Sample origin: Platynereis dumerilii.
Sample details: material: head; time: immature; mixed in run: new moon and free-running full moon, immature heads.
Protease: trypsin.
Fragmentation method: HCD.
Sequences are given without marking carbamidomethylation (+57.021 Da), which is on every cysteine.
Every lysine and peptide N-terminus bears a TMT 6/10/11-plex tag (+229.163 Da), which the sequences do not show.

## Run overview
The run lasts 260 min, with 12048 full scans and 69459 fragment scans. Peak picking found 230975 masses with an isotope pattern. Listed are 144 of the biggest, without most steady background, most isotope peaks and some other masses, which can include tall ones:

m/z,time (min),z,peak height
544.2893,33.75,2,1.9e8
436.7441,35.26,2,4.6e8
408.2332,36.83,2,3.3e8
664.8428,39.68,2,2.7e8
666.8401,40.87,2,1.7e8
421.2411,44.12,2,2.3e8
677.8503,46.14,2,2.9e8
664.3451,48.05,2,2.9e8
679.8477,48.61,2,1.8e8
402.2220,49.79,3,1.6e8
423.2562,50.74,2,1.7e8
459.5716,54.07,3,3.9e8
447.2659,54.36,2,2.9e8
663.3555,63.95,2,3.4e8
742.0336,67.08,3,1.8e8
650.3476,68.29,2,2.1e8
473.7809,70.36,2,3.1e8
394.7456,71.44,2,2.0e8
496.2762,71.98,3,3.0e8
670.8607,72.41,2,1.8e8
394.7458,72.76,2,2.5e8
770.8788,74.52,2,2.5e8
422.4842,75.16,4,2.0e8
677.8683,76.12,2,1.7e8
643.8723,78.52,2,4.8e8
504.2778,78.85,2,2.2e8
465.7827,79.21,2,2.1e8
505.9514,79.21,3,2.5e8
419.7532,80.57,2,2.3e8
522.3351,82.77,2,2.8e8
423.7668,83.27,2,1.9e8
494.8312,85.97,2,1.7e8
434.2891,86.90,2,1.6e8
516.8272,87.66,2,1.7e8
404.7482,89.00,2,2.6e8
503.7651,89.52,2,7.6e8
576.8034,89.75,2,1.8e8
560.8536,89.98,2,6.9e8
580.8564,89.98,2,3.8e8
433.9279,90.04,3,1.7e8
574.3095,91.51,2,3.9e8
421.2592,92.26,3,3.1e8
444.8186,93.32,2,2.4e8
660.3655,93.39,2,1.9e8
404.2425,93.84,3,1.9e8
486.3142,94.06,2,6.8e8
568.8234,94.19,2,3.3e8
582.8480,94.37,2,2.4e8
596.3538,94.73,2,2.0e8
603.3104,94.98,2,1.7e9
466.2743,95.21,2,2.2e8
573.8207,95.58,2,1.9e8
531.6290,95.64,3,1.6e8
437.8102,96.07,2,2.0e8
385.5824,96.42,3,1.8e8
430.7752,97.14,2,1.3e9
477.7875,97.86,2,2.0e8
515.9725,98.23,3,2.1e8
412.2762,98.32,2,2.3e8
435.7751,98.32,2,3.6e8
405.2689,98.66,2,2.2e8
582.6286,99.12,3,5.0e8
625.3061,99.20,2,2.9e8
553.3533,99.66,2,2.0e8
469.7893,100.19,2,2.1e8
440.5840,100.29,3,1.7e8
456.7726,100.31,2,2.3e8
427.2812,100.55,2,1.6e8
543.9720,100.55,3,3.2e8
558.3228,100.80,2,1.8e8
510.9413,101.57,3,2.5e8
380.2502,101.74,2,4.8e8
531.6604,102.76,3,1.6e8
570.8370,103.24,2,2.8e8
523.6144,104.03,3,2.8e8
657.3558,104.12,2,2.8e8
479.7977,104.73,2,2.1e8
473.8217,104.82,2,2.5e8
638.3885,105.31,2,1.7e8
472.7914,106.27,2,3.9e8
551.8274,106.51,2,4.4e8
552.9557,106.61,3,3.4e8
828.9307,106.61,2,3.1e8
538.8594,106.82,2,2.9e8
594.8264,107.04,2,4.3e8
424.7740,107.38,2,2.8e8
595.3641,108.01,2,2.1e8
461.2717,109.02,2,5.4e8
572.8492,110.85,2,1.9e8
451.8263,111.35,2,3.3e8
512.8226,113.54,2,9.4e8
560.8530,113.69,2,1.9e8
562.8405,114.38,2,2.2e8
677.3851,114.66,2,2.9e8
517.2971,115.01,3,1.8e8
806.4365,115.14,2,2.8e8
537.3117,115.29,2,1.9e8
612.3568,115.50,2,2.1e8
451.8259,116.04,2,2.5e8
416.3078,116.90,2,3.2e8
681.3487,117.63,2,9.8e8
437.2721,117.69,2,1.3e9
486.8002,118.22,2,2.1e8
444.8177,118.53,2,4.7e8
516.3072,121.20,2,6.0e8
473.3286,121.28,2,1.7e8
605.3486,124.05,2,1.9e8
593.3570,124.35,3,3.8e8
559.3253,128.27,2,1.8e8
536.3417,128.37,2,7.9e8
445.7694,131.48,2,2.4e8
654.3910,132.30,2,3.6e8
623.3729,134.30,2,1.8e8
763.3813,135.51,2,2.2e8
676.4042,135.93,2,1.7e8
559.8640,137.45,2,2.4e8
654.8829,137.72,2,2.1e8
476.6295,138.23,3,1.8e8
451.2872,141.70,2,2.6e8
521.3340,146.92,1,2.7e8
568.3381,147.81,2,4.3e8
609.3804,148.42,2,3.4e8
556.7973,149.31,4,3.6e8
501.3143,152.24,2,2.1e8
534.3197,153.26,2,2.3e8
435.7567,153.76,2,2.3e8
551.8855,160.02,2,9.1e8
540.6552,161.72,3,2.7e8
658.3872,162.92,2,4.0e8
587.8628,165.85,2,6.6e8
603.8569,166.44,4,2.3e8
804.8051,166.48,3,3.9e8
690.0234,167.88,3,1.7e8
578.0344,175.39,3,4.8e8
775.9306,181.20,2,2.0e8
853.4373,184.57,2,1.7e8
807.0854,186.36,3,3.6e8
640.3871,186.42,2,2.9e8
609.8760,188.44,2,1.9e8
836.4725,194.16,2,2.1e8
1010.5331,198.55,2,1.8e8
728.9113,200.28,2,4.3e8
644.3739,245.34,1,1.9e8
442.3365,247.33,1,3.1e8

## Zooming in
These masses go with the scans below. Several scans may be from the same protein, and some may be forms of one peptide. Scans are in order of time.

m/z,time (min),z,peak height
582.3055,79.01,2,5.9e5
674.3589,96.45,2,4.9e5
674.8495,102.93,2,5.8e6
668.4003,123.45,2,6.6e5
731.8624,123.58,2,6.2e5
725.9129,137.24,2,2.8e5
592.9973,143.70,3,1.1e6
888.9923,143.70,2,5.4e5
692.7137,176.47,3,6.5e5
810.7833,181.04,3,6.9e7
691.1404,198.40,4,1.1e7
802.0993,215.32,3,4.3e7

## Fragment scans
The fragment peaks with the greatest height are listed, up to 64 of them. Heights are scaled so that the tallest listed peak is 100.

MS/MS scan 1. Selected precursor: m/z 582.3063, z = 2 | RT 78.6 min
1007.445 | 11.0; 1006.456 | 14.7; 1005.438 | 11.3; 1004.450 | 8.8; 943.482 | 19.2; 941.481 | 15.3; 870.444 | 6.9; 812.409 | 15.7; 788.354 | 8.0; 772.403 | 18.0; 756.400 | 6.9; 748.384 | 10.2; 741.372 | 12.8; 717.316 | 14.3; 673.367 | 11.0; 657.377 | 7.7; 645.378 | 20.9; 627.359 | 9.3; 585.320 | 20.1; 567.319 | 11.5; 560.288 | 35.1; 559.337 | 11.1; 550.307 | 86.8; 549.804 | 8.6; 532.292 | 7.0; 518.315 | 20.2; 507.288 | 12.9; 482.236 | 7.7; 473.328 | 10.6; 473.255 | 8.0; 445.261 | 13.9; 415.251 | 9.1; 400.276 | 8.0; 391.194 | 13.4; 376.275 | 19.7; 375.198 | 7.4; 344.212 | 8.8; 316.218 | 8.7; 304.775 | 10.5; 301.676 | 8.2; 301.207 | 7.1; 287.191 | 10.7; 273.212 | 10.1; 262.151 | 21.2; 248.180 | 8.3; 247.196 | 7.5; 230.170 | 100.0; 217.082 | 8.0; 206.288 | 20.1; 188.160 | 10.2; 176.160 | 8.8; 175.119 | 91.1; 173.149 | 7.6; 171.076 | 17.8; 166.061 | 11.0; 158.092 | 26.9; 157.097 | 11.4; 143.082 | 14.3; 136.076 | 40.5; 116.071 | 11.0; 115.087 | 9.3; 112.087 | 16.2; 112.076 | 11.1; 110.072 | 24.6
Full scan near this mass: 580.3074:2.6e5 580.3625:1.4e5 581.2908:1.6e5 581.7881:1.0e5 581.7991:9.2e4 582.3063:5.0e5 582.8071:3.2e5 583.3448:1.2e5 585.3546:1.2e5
Assigned peaks:
| m/z | ion |
|---|---|
| 230.170 | tag ion |
| 175.119 | y1 |
| 158.092 | y1-NH3 |
| 262.151 | y2 |
| 772.403 | b5 |
| 112.087 | Imm-R-NH3 |
| 391.194 | y3 |
| 273.212 | a1 |
| 415.251 | b2 |
| 657.377 | b4 |
| 301.207 | b1 |
Ranking:
#1 ANLEDESR at M+1 (0.90)
Protein: Myosin (A0A023PPQ5, Platynereis dumerilii)

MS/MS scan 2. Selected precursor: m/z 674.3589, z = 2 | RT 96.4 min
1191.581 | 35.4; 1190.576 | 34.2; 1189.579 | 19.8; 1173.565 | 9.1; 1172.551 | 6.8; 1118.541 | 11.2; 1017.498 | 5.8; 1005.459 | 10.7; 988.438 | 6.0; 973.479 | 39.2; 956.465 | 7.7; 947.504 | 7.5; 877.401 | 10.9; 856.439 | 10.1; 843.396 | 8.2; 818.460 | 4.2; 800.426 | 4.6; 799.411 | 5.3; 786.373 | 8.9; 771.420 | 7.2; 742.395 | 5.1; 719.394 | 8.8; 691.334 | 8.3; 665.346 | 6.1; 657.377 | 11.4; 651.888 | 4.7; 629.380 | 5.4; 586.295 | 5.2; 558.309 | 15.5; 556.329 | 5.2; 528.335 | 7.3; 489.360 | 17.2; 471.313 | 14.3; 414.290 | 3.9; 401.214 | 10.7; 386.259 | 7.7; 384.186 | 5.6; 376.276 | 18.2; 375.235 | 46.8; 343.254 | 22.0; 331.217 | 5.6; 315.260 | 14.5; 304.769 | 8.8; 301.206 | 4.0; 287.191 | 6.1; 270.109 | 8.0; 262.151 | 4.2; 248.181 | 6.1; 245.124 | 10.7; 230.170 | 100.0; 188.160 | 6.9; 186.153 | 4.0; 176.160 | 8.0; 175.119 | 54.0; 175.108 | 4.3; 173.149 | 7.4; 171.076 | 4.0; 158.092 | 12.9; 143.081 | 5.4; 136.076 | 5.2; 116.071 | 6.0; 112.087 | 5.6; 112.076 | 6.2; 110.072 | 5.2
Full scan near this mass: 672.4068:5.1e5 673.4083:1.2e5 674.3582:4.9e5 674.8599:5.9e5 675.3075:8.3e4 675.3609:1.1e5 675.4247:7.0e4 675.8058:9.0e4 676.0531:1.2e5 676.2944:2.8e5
Assigned peaks:
| m/z | ion |
|---|---|
| 230.170 | tag ion |
| 175.119 | y1 |
| 375.235 | y3 |
| 973.479 | b7 |
| 343.254 | b1 |
| 315.260 | a1 |
| 471.313 | b2 |
| 158.092 | y1-NH3 |
| 657.377 | b4 |
| 877.401 | y8 |
| 245.124 | y2-NH3 |
| 1005.459 | y9 |
| 691.334 | y6 |
| 528.335 | b3 |
| 771.420 | b5 |
| 665.346 | prec-H2O^2+ |
| 988.438 | y9-NH3 |
| 112.087 | Imm-R-NH3 |
| 629.380 | a4 |
| 262.151 | y2 |
Ranking:
#1 LQGENSDLSR (0.95)
Protein: Myosin (A0A023PPQ5, Platynereis dumerilii)

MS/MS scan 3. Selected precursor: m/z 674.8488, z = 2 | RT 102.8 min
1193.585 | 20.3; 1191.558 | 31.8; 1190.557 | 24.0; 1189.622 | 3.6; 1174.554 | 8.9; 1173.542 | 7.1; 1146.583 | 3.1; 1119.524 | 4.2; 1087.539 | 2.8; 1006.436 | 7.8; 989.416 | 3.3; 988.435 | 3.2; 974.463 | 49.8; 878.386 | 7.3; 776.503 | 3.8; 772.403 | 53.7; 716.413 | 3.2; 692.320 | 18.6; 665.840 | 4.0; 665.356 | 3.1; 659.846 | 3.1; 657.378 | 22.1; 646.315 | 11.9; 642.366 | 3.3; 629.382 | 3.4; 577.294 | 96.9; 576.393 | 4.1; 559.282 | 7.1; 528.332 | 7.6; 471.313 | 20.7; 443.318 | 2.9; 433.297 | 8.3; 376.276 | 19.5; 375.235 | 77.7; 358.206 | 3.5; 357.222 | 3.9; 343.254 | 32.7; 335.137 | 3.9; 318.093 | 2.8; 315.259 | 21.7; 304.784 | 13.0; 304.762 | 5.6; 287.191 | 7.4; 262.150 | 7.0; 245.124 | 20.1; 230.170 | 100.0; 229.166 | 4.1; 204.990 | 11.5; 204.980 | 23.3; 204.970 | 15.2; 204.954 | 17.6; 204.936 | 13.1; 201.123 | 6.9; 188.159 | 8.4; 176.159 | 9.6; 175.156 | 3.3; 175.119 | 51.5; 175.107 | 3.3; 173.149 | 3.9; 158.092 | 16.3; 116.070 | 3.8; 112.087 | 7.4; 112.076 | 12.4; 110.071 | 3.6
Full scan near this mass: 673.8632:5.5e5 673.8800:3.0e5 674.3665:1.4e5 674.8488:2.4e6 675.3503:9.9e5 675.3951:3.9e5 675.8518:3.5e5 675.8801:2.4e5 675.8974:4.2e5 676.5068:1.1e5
Against scan 2, the neutral mass is about 0.98 Da heavier. Shared peaks include that scan's b1, b2, b3, b4, y1, y2 and y3. Moved by the same mass: scan 2's b5 to 772.403, b7 to 974.463, y6 to 692.320, y8 to 878.386, y9 to 1006.436.
Assigned peaks:
| m/z | ion |
|---|---|
| 230.170 | tag ion |
| 577.294 | y5 |
| 375.235 | y3 |
| 772.403 | b5 |
| 175.119 | y1 |
| 974.463 | b7 |
| 343.254 | b1 |
| 657.378 | b4 |
| 315.259 | a1 |
| 471.313 | b2 |
| 245.124 | y2-NH3 |
| 692.320 | y6 |
| 158.092 | y1-NH3 |
| 1006.436 | y9 |
| 528.332 | b3 |
| 112.087 | Imm-R-NH3 |
| 878.386 | y8 |
| 559.282 | y5-H2O |
| 262.150 | y2 |
| 201.123 | int LS |
| 665.840 | prec-H2O^2+ |
| 357.222 | y3-H2O |
| 358.206 | y3-NH3 |
| 629.382 | a4 |
| 989.416 | y9-NH3 |
| 988.435 | y9-H2O |
| 443.318 | a2 |
| 318.093 | int N(deam)SD |
| 1087.539 | b8 |
Ranking:
#1 LQGEN(deam)SDLSR (0.99)
Protein: Myosin (A0A023PPQ5, Platynereis dumerilii)

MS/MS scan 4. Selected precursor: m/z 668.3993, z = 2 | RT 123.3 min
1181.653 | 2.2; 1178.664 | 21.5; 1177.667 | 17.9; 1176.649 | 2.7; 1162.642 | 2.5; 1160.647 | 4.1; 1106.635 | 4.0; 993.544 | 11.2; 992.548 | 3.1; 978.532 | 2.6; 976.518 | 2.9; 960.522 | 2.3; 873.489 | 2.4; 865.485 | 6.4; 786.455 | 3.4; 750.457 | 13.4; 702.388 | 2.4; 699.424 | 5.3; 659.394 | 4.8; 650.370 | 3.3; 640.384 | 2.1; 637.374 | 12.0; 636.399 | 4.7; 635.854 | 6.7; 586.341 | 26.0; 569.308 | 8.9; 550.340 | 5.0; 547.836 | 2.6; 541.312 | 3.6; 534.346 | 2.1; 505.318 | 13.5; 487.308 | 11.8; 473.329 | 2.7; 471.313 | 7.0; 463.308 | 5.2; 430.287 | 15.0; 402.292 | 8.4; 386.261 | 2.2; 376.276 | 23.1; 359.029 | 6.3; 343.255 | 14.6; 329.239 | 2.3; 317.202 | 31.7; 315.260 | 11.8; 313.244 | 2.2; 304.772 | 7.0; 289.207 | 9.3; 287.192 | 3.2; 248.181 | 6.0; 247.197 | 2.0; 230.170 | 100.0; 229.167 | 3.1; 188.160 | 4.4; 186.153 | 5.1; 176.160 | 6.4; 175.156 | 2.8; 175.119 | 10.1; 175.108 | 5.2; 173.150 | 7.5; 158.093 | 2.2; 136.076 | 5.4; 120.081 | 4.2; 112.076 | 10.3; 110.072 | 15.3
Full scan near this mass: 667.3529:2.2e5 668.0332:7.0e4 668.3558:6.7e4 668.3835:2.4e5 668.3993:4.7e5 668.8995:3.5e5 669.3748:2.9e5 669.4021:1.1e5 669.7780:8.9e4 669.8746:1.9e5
Assigned peaks:
| m/z | ion |
|---|---|
| 230.170 | tag ion |
| 586.341 | b3 |
| 376.276 | y1 |
| 343.255 | b1 |
| 750.457 | y5 |
| 637.374 | y4 |
| 315.260 | a1 |
| 993.544 | y7 |
| 471.313 | b2 |
| 865.485 | y6 |
| 699.424 | b4 |
| 463.308 | y2 |
| 550.340 | y3 |
| 659.394 | prec-H2O^2+ |
| 786.455 | b5 |
| 976.518 | y7-NH3 |
| 873.489 | b6 |
| 960.522 | b7 |
Ranking:
#1 IQDISSSK (0.99)
Protein: Myosin (A0A023PPQ5, Platynereis dumerilii)

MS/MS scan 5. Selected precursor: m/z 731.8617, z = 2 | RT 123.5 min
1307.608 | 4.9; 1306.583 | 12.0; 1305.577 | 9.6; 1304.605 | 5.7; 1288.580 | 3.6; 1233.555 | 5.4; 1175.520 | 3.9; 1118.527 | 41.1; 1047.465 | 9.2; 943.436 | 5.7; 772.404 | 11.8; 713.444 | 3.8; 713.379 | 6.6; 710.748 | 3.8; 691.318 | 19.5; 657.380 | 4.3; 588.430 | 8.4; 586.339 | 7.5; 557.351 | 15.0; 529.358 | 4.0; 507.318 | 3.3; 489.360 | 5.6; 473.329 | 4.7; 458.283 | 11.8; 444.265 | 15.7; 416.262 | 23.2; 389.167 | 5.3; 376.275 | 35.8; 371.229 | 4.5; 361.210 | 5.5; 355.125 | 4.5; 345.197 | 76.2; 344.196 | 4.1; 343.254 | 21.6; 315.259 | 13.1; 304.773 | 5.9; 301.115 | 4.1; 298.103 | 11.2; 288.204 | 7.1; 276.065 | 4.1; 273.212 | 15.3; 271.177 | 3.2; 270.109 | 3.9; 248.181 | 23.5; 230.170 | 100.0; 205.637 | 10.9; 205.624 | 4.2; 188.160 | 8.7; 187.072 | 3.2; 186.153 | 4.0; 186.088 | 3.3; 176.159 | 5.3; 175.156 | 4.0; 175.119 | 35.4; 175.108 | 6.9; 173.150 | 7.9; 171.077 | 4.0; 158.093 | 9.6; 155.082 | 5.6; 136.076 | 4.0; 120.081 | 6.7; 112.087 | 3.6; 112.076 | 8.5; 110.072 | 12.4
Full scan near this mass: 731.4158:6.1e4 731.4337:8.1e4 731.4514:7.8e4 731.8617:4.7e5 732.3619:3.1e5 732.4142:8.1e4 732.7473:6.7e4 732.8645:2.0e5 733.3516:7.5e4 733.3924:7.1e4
Assigned peaks:
| m/z | ion |
|---|---|
| 230.170 | tag ion |
| 345.197 | b1 |
| 1118.527 | y9 |
| 175.119 | y1 |
| 416.262 | y3 |
| 691.318 | y5 |
| 458.283 | b2 |
| 772.404 | b5 |
| 158.093 | y1-NH3 |
| 1047.465 | b7 |
| 586.339 | b3 |
| 288.204 | y2 |
| 657.380 | b4 |
| 1175.520 | b8 |
| 112.087 | Imm-R-NH3 |
| 271.177 | y2-NH3 |
Ranking:
#1 N(deam)LQADCDQLR (0.99)
Protein: Myosin (A0A023PPQ5, Platynereis dumerilii)

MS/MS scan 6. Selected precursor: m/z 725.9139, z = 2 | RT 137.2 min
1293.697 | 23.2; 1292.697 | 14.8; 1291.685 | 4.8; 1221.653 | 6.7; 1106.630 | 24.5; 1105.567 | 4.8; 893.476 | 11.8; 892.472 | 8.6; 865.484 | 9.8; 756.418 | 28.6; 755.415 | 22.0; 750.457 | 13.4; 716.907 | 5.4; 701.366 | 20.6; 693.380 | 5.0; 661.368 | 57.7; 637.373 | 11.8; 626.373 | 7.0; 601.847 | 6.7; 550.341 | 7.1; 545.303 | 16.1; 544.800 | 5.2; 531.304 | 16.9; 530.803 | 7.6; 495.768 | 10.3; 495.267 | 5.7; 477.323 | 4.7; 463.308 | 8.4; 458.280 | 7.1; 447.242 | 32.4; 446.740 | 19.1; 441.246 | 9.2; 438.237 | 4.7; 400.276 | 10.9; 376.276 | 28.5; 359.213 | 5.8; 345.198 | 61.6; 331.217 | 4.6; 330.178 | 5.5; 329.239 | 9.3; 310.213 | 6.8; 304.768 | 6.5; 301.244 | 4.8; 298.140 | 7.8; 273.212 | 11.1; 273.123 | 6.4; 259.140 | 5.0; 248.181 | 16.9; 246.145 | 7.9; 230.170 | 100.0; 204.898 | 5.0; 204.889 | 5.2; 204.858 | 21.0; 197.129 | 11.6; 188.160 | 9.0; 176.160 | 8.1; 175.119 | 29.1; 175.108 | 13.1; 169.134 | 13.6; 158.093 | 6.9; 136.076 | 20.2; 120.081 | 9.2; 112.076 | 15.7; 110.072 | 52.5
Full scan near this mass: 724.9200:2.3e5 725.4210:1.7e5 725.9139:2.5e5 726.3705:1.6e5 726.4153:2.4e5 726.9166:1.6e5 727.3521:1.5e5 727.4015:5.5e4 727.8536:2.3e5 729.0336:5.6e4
Against scan 4, the neutral mass is about 115.03 Da heavier. Recurring here: scan 4's y1, y2, y3, y4, y5 and y6. Moved by the same mass: scan 4's b1 to 458.280 (b2 here), b3 to 701.366 (b4 here).
Assigned peaks:
| m/z | ion |
|---|---|
| 230.170 | tag ion |
| 345.198 | b1 |
| 376.276 | y1 |
| 1106.630 | y8 |
| 701.366 | b4 |
| 545.303 | y8-NH3^2+ |
| 750.457 | y5 |
| 637.373 | y4 |
| 865.484 | y6 |
| 463.308 | y2 |
| 550.341 | y3 |
| 458.280 | b2 |
| 716.907 | prec-H2O^2+ |
Ranking:
#1 N(deam)IQDISSSK (0.99)
Protein: Myosin (A0A023PPQ5, Platynereis dumerilii)

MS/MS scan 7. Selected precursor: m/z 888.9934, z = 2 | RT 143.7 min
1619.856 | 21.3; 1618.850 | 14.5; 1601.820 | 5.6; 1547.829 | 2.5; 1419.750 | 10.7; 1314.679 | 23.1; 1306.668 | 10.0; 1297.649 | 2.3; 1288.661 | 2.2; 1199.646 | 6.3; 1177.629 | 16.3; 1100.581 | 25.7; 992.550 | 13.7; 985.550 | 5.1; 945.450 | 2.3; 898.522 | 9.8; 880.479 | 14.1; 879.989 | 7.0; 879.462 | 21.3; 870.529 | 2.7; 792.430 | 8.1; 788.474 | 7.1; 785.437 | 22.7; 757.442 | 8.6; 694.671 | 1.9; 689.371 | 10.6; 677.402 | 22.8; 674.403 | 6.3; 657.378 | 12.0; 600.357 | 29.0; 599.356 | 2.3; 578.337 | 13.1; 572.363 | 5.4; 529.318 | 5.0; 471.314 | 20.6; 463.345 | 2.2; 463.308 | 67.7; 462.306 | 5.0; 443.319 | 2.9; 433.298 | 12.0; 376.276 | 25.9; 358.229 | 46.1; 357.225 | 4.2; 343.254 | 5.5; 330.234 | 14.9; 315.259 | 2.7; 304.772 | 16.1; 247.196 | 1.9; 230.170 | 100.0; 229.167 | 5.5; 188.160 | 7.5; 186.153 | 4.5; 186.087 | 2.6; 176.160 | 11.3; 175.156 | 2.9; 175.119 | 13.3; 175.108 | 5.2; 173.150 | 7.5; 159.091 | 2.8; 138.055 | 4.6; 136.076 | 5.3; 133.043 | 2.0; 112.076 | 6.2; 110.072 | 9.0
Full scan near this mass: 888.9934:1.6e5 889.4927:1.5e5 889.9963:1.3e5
Assigned peaks:
| m/z | ion |
|---|---|
| 230.170 | tag ion |
| 463.308 | y2 |
| 358.229 | b1 |
| 600.357 | b3 |
| 376.276 | y1 |
| 1100.581 | b8 |
| 1314.679 | b10 |
| 677.402 | y4 |
| 785.437 | b5 |
| 879.462 | y6 |
| 471.314 | b2 |
| 1177.629 | y9 |
| 330.234 | a1 |
| 880.479 | prec-NH3^2+ |
| 992.550 | y7 |
| 578.337 | y3 |
| 657.378 | b4 |
| 1419.750 | y11 |
| 1306.668 | y10 |
| 898.522 | b6 |
| 757.442 | a5 |
| 792.430 | y5 |
| 879.989 | prec-H2O^2+ |
| 1199.646 | b9 |
| 572.363 | a3 |
| 985.550 | b7 |
| 443.319 | a2 |
| 870.529 | a6 |
| 186.087 | int GQ |
| 1297.649 | b10-NH3 |
| 1288.661 | y10-H2O |
Ranking:
#1 QLEGQLSDVN(deam)SK (0.99)
Protein: Myosin (A0A023PPQ5, Platynereis dumerilii)

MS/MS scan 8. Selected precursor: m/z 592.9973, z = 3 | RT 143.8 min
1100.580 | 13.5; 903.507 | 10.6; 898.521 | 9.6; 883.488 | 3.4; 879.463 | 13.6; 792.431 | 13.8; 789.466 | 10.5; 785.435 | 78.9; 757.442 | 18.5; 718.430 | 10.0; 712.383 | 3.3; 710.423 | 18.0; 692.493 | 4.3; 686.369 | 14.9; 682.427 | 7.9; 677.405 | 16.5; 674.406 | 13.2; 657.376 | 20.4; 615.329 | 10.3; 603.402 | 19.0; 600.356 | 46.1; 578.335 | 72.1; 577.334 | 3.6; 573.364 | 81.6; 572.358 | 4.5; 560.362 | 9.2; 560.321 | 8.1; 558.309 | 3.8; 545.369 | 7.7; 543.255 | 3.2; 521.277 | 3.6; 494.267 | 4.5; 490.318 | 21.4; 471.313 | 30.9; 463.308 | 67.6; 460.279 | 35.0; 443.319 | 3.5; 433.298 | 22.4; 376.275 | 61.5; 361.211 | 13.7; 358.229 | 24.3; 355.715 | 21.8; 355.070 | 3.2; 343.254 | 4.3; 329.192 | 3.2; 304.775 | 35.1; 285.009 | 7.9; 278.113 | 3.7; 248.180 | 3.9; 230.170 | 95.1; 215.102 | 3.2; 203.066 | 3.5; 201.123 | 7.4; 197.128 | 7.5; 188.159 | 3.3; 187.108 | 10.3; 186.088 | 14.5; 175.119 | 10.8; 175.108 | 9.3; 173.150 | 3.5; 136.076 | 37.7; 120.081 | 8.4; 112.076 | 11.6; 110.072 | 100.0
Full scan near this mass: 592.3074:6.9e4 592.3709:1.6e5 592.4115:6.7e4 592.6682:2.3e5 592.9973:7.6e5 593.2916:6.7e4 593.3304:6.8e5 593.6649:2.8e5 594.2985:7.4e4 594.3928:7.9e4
The same neutral mass as scan 7, in a different charge state and at about the same time. Recurring here: scan 7's b6, b8, y1, y2, y3, y4, y5 and y6.
Assigned peaks:
| m/z | ion |
|---|---|
| 230.170 | tag ion |
| 785.435 | b5 |
| 578.335 | y3 |
| 463.308 | y2 |
| 376.275 | y1 |
| 600.356 | b3 |
| 471.313 | b2 |
| 358.229 | b1 |
| 657.376 | b4 |
| 757.442 | a5 |
| 677.405 | y4 |
| 792.431 | y5 |
| 879.463 | y6 |
| 1100.580 | b8 |
| 898.521 | b6 |
| 560.321 | y3-H2O |
| 572.358 | a3 |
| 443.319 | a2 |
Ranking:
#1 QLEGQLSDVN(deam)SK (0.99)
Protein: Myosin (A0A023PPQ5, Platynereis dumerilii)

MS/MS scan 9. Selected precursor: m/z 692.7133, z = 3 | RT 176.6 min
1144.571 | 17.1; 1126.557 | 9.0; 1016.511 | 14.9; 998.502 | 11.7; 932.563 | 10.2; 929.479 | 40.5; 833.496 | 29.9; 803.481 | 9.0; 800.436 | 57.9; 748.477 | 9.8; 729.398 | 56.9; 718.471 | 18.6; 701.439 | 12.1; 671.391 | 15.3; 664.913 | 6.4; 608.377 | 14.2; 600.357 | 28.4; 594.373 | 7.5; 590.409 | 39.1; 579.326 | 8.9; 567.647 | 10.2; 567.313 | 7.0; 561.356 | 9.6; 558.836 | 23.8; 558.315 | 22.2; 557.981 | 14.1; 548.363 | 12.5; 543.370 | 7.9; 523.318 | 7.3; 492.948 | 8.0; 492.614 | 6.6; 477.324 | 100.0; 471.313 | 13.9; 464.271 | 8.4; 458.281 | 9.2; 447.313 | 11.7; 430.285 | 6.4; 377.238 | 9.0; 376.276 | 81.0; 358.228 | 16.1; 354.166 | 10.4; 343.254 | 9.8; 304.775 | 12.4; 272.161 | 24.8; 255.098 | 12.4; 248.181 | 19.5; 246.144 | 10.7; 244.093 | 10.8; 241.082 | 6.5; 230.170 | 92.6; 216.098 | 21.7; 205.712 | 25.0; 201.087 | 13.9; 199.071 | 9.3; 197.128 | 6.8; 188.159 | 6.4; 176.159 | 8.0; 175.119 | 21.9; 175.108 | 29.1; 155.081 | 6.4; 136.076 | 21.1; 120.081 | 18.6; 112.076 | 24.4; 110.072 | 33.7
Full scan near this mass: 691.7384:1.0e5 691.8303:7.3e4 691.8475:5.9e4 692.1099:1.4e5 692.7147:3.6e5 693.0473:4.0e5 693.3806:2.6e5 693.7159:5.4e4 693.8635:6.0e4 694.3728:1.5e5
Assigned peaks:
| m/z | ion |
|---|---|
| 477.324 | y2 |
| 230.170 | tag ion |
| 376.276 | y1 |
| 800.436 | b5 |
| 729.398 | b4 |
| 929.479 | b6 |
| 590.409 | y3 |
| 833.496 | y5 |
| 600.357 | b3 |
| 216.098 | int SQ |
| 718.471 | y4 |
| 1144.571 | b8 |
| 358.228 | b1 |
| 1016.511 | b7 |
| 201.087 | int EA |
| 471.313 | b2 |
| 701.439 | y4-NH3 |
| 998.502 | b7-H2O |
| 244.093 | int N(deam)Q |
| 932.563 | y6 |
| 1126.557 | b8-H2O |
Ranking:
#1 QLEEAESQVN(deam)QLTK (0.99)
Protein: Myosin (A0A023PPQ5, Platynereis dumerilii)

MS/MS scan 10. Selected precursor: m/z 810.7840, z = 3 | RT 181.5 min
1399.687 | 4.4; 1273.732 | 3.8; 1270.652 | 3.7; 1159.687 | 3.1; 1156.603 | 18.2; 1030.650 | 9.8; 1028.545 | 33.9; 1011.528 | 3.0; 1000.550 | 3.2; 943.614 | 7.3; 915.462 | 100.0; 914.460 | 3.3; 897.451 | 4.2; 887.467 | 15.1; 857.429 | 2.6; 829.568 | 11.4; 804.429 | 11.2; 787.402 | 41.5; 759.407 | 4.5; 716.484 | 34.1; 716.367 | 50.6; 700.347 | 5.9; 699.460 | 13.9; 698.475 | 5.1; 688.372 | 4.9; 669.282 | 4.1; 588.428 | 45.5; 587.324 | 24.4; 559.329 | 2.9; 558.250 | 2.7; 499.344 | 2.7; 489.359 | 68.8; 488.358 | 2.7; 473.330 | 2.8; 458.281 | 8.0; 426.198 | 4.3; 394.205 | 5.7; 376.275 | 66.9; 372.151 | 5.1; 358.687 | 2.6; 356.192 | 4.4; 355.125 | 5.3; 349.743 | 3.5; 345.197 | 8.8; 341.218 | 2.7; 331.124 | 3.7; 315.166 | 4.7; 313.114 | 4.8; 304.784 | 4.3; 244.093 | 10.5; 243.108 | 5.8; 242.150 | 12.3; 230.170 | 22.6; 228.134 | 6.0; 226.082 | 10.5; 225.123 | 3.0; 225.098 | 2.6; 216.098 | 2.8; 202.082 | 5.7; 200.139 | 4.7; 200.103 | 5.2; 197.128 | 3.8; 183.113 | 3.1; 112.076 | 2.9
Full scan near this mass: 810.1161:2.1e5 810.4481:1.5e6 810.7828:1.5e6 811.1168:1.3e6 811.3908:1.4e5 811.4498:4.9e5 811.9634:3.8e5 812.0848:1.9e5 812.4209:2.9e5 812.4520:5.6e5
Assigned peaks:
| m/z | ion |
|---|---|
| 915.462 | b6 |
| 489.359 | y2 |
| 376.275 | y1 |
| 716.367 | b4 |
| 588.428 | y3 |
| 787.402 | b5 |
| 716.484 | y4 |
| 1028.545 | b7 |
| 587.324 | b3 |
| 230.170 | tag ion |
| 1156.603 | b8 |
| 887.467 | a6 |
| 699.460 | y4-NH3 |
| 242.150 | int QI |
| 829.568 | y5 |
| 226.082 | int NE-H2O |
| 244.093 | int NE |
| 1030.650 | y7 |
| 345.197 | b1 |
| 458.281 | b2 |
| 943.614 | y6 |
| 228.134 | int NL |
| 243.108 | int QN |
| 202.082 | int SN |
| 200.103 | int AQ |
| 698.475 | y4-H2O |
| 372.151 | int QNE |
| 688.372 | a4 |
| 313.114 | int NES-H2O |
| 200.139 | int NL-CO |
| 315.166 | int SNL |
| 759.407 | a5 |
| 1399.687 | b10 |
| 356.192 | int IQN |
| 897.451 | b6-H2O |
| 1273.732 | y9 |
| 1270.652 | b9 |
| 331.124 | int NES |
| 1000.550 | a7 |
| 1159.687 | y8 |
| 1011.528 | b7-NH3 |
| 559.329 | a3 |
| 216.098 | int NE-CO |
| 341.218 | int LQV |
Ranking:
#1 DLEEAQIQNESNLQVIK at M+1 (0.99)
Protein: Myosin (A0A023PPQ5, Platynereis dumerilii)

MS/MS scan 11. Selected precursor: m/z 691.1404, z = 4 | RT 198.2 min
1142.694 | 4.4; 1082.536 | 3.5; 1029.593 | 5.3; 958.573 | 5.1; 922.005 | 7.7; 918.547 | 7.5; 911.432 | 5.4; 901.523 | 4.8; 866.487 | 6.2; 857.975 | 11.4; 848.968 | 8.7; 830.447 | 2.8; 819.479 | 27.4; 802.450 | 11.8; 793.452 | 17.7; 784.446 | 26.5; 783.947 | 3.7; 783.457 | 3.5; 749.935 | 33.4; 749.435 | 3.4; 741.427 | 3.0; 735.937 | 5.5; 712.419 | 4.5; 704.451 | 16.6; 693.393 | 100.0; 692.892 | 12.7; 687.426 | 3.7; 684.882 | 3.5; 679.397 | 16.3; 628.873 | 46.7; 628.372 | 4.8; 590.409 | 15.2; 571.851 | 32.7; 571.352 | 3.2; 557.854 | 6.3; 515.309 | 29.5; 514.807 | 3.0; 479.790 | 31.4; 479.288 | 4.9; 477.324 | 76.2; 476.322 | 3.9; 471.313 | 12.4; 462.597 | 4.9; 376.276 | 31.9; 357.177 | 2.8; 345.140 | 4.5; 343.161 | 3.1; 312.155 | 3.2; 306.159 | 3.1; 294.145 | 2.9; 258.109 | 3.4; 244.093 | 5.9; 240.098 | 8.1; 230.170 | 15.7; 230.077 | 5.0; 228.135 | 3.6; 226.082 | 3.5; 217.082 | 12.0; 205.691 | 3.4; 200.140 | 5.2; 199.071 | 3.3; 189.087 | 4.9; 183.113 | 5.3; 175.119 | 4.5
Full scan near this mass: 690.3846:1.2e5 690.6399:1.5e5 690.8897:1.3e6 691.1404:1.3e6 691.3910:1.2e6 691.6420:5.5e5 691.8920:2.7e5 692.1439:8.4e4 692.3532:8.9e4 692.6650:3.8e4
Assigned peaks:
| m/z | ion |
|---|---|
| 693.393 | b8^2+ |
| 477.324 | y2 |
| 628.873 | b7^2+ |
| 749.935 | b9^2+ |
| 571.851 | b6^2+ |
| 376.276 | y1 |
| 479.790 | b4^2+ |
| 515.309 | b5^2+ |
| 819.479 | y5 |
| 784.446 | b10-H2O^2+ |
| 793.452 | b10^2+ |
| 704.451 | y4 |
| 230.170 | tag ion |
| 590.409 | y3 |
| 217.082 | int SE |
| 802.450 | y5-NH3 |
| 857.975 | b11^2+ |
| 848.968 | b11-H2O^2+ |
| 240.098 | int EQ-H2O |
| 922.005 | b12^2+ |
| 918.547 | y6 |
| 244.093 | int QD |
| 200.140 | int IN-CO |
| 958.573 | b4 |
| 230.077 | int DN |
| 189.087 | int SE-CO |
| 901.523 | y6-NH3 |
| 345.140 | int SEQ |
| 1142.694 | b6 |
| 687.426 | y4-NH3 |
| 228.135 | int IN |
| 684.882 | b8-NH3^2+ |
| 258.109 | int EQ |
| 199.071 | int SE-H2O |
| 343.161 | int QVD |
| 741.427 | b9-NH3^2+ |
| 357.177 | int INE |
Ranking:
#1 KQQDAINELSEQVDNLTK at M+1 (0.99)
Protein: Myosin (A0A023PPQ5, Platynereis dumerilii)

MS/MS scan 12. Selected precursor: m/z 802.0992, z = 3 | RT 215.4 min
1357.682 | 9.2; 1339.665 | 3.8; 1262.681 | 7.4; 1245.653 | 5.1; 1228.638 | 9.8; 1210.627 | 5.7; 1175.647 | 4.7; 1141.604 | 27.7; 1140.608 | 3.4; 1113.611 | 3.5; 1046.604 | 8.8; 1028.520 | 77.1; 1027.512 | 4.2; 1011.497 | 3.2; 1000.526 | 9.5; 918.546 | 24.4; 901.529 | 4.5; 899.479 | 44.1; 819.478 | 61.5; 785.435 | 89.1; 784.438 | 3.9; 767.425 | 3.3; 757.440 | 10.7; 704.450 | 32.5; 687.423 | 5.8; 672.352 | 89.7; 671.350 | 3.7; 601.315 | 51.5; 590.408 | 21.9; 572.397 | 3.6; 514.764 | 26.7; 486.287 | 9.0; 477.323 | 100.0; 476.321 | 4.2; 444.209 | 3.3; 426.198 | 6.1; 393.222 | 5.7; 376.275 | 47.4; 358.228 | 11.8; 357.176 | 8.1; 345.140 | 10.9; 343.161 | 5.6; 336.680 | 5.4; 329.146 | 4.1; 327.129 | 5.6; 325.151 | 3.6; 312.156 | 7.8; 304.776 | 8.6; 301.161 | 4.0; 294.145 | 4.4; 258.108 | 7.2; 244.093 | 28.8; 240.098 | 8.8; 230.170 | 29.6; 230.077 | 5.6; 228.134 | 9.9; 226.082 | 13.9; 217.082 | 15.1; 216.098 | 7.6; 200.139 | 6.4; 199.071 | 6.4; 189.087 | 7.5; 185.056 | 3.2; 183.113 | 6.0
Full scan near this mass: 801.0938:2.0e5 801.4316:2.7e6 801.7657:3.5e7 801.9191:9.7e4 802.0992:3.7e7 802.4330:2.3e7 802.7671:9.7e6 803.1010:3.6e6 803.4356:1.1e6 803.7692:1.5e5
Assigned peaks:
| m/z | ion |
|---|---|
| 477.323 | y2 |
| 672.352 | b4 |
| 785.435 | b5 |
| 1028.520 | b7 |
| 819.478 | y5 |
| 601.315 | b3 |
| 376.275 | y1 |
| 899.479 | b6 |
| 704.450 | y4 |
| 230.170 | tag ion |
| 244.093 | int QD |
| 1141.604 | b8 |
| 918.546 | y6 |
| 590.408 | y3 |
| 217.082 | int SE |
| 358.228 | b1 |
| 345.140 | int SEQ |
| 757.440 | a5 |
| 228.134 | int IN |
| 1228.638 | b9 |
| 1000.526 | a7 |
| 1357.682 | b10 |
| 486.287 | b2 |
| 1046.604 | y7 |
| 240.098 | int EQ-H2O |
| 357.176 | int INE |
| 216.098 | int QD-CO |
| 189.087 | int SE-CO |
| 1262.681 | y9 |
| 258.108 | int EQ |
| 199.071 | int SE-H2O |
| 200.139 | int IN-CO |
| 687.423 | y4-NH3 |
| 1210.627 | b9-H2O |
| 343.161 | int QVD |
| 327.129 | int SEQ-H2O |
| 230.077 | int DN |
| 1245.653 | y9-NH3 |
| 1175.647 | y8 |
| 329.146 | int VDN |
| 1339.665 | b10-H2O |
| 572.397 | y3-H2O |
| 1113.611 | a8 |
| 767.425 | b5-H2O |
| 444.209 | int NELS |
| 1011.497 | b7-NH3 |
Ranking:
#1 QQDAINELSEQVDNLTK at M+1 (0.99)
Protein: Myosin (A0A023PPQ5, Platynereis dumerilii)

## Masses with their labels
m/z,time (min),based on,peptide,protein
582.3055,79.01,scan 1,ANLEDESR at M+1,Myosin (A0A023PPQ5)
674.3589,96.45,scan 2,LQGENSDLSR,Myosin (A0A023PPQ5)
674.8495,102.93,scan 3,LQGEN(deam)SDLSR,Myosin (A0A023PPQ5)
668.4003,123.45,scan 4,IQDISSSK,Myosin (A0A023PPQ5)
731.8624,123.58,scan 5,N(deam)LQADCDQLR,Myosin (A0A023PPQ5)
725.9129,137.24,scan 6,N(deam)IQDISSSK,Myosin (A0A023PPQ5)
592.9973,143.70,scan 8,QLEGQLSDVN(deam)SK,Myosin (A0A023PPQ5)
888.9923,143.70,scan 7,QLEGQLSDVN(deam)SK,Myosin (A0A023PPQ5)
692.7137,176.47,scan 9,QLEEAESQVN(deam)QLTK,Myosin (A0A023PPQ5)
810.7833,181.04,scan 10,DLEEAQIQNESNLQVIK at M+1,Myosin (A0A023PPQ5)
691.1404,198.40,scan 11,KQQDAINELSEQVDNLTK at M+1,Myosin (A0A023PPQ5)
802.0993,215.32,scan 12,QQDAINELSEQVDNLTK at M+1,Myosin (A0A023PPQ5)

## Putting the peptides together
- Scans 1, 2, 3, 4, 5, 6, 7, 8, 9, 10, 11 and 12: 10 peptides of Myosin (A0A023PPQ5, Platynereis dumerilii). These scans cover residues 1176-1192, 1194-1211, 1250-1261, 1268-1276, 1279-1302, 1316-1323 and 1334-1343 of its 1952 residues.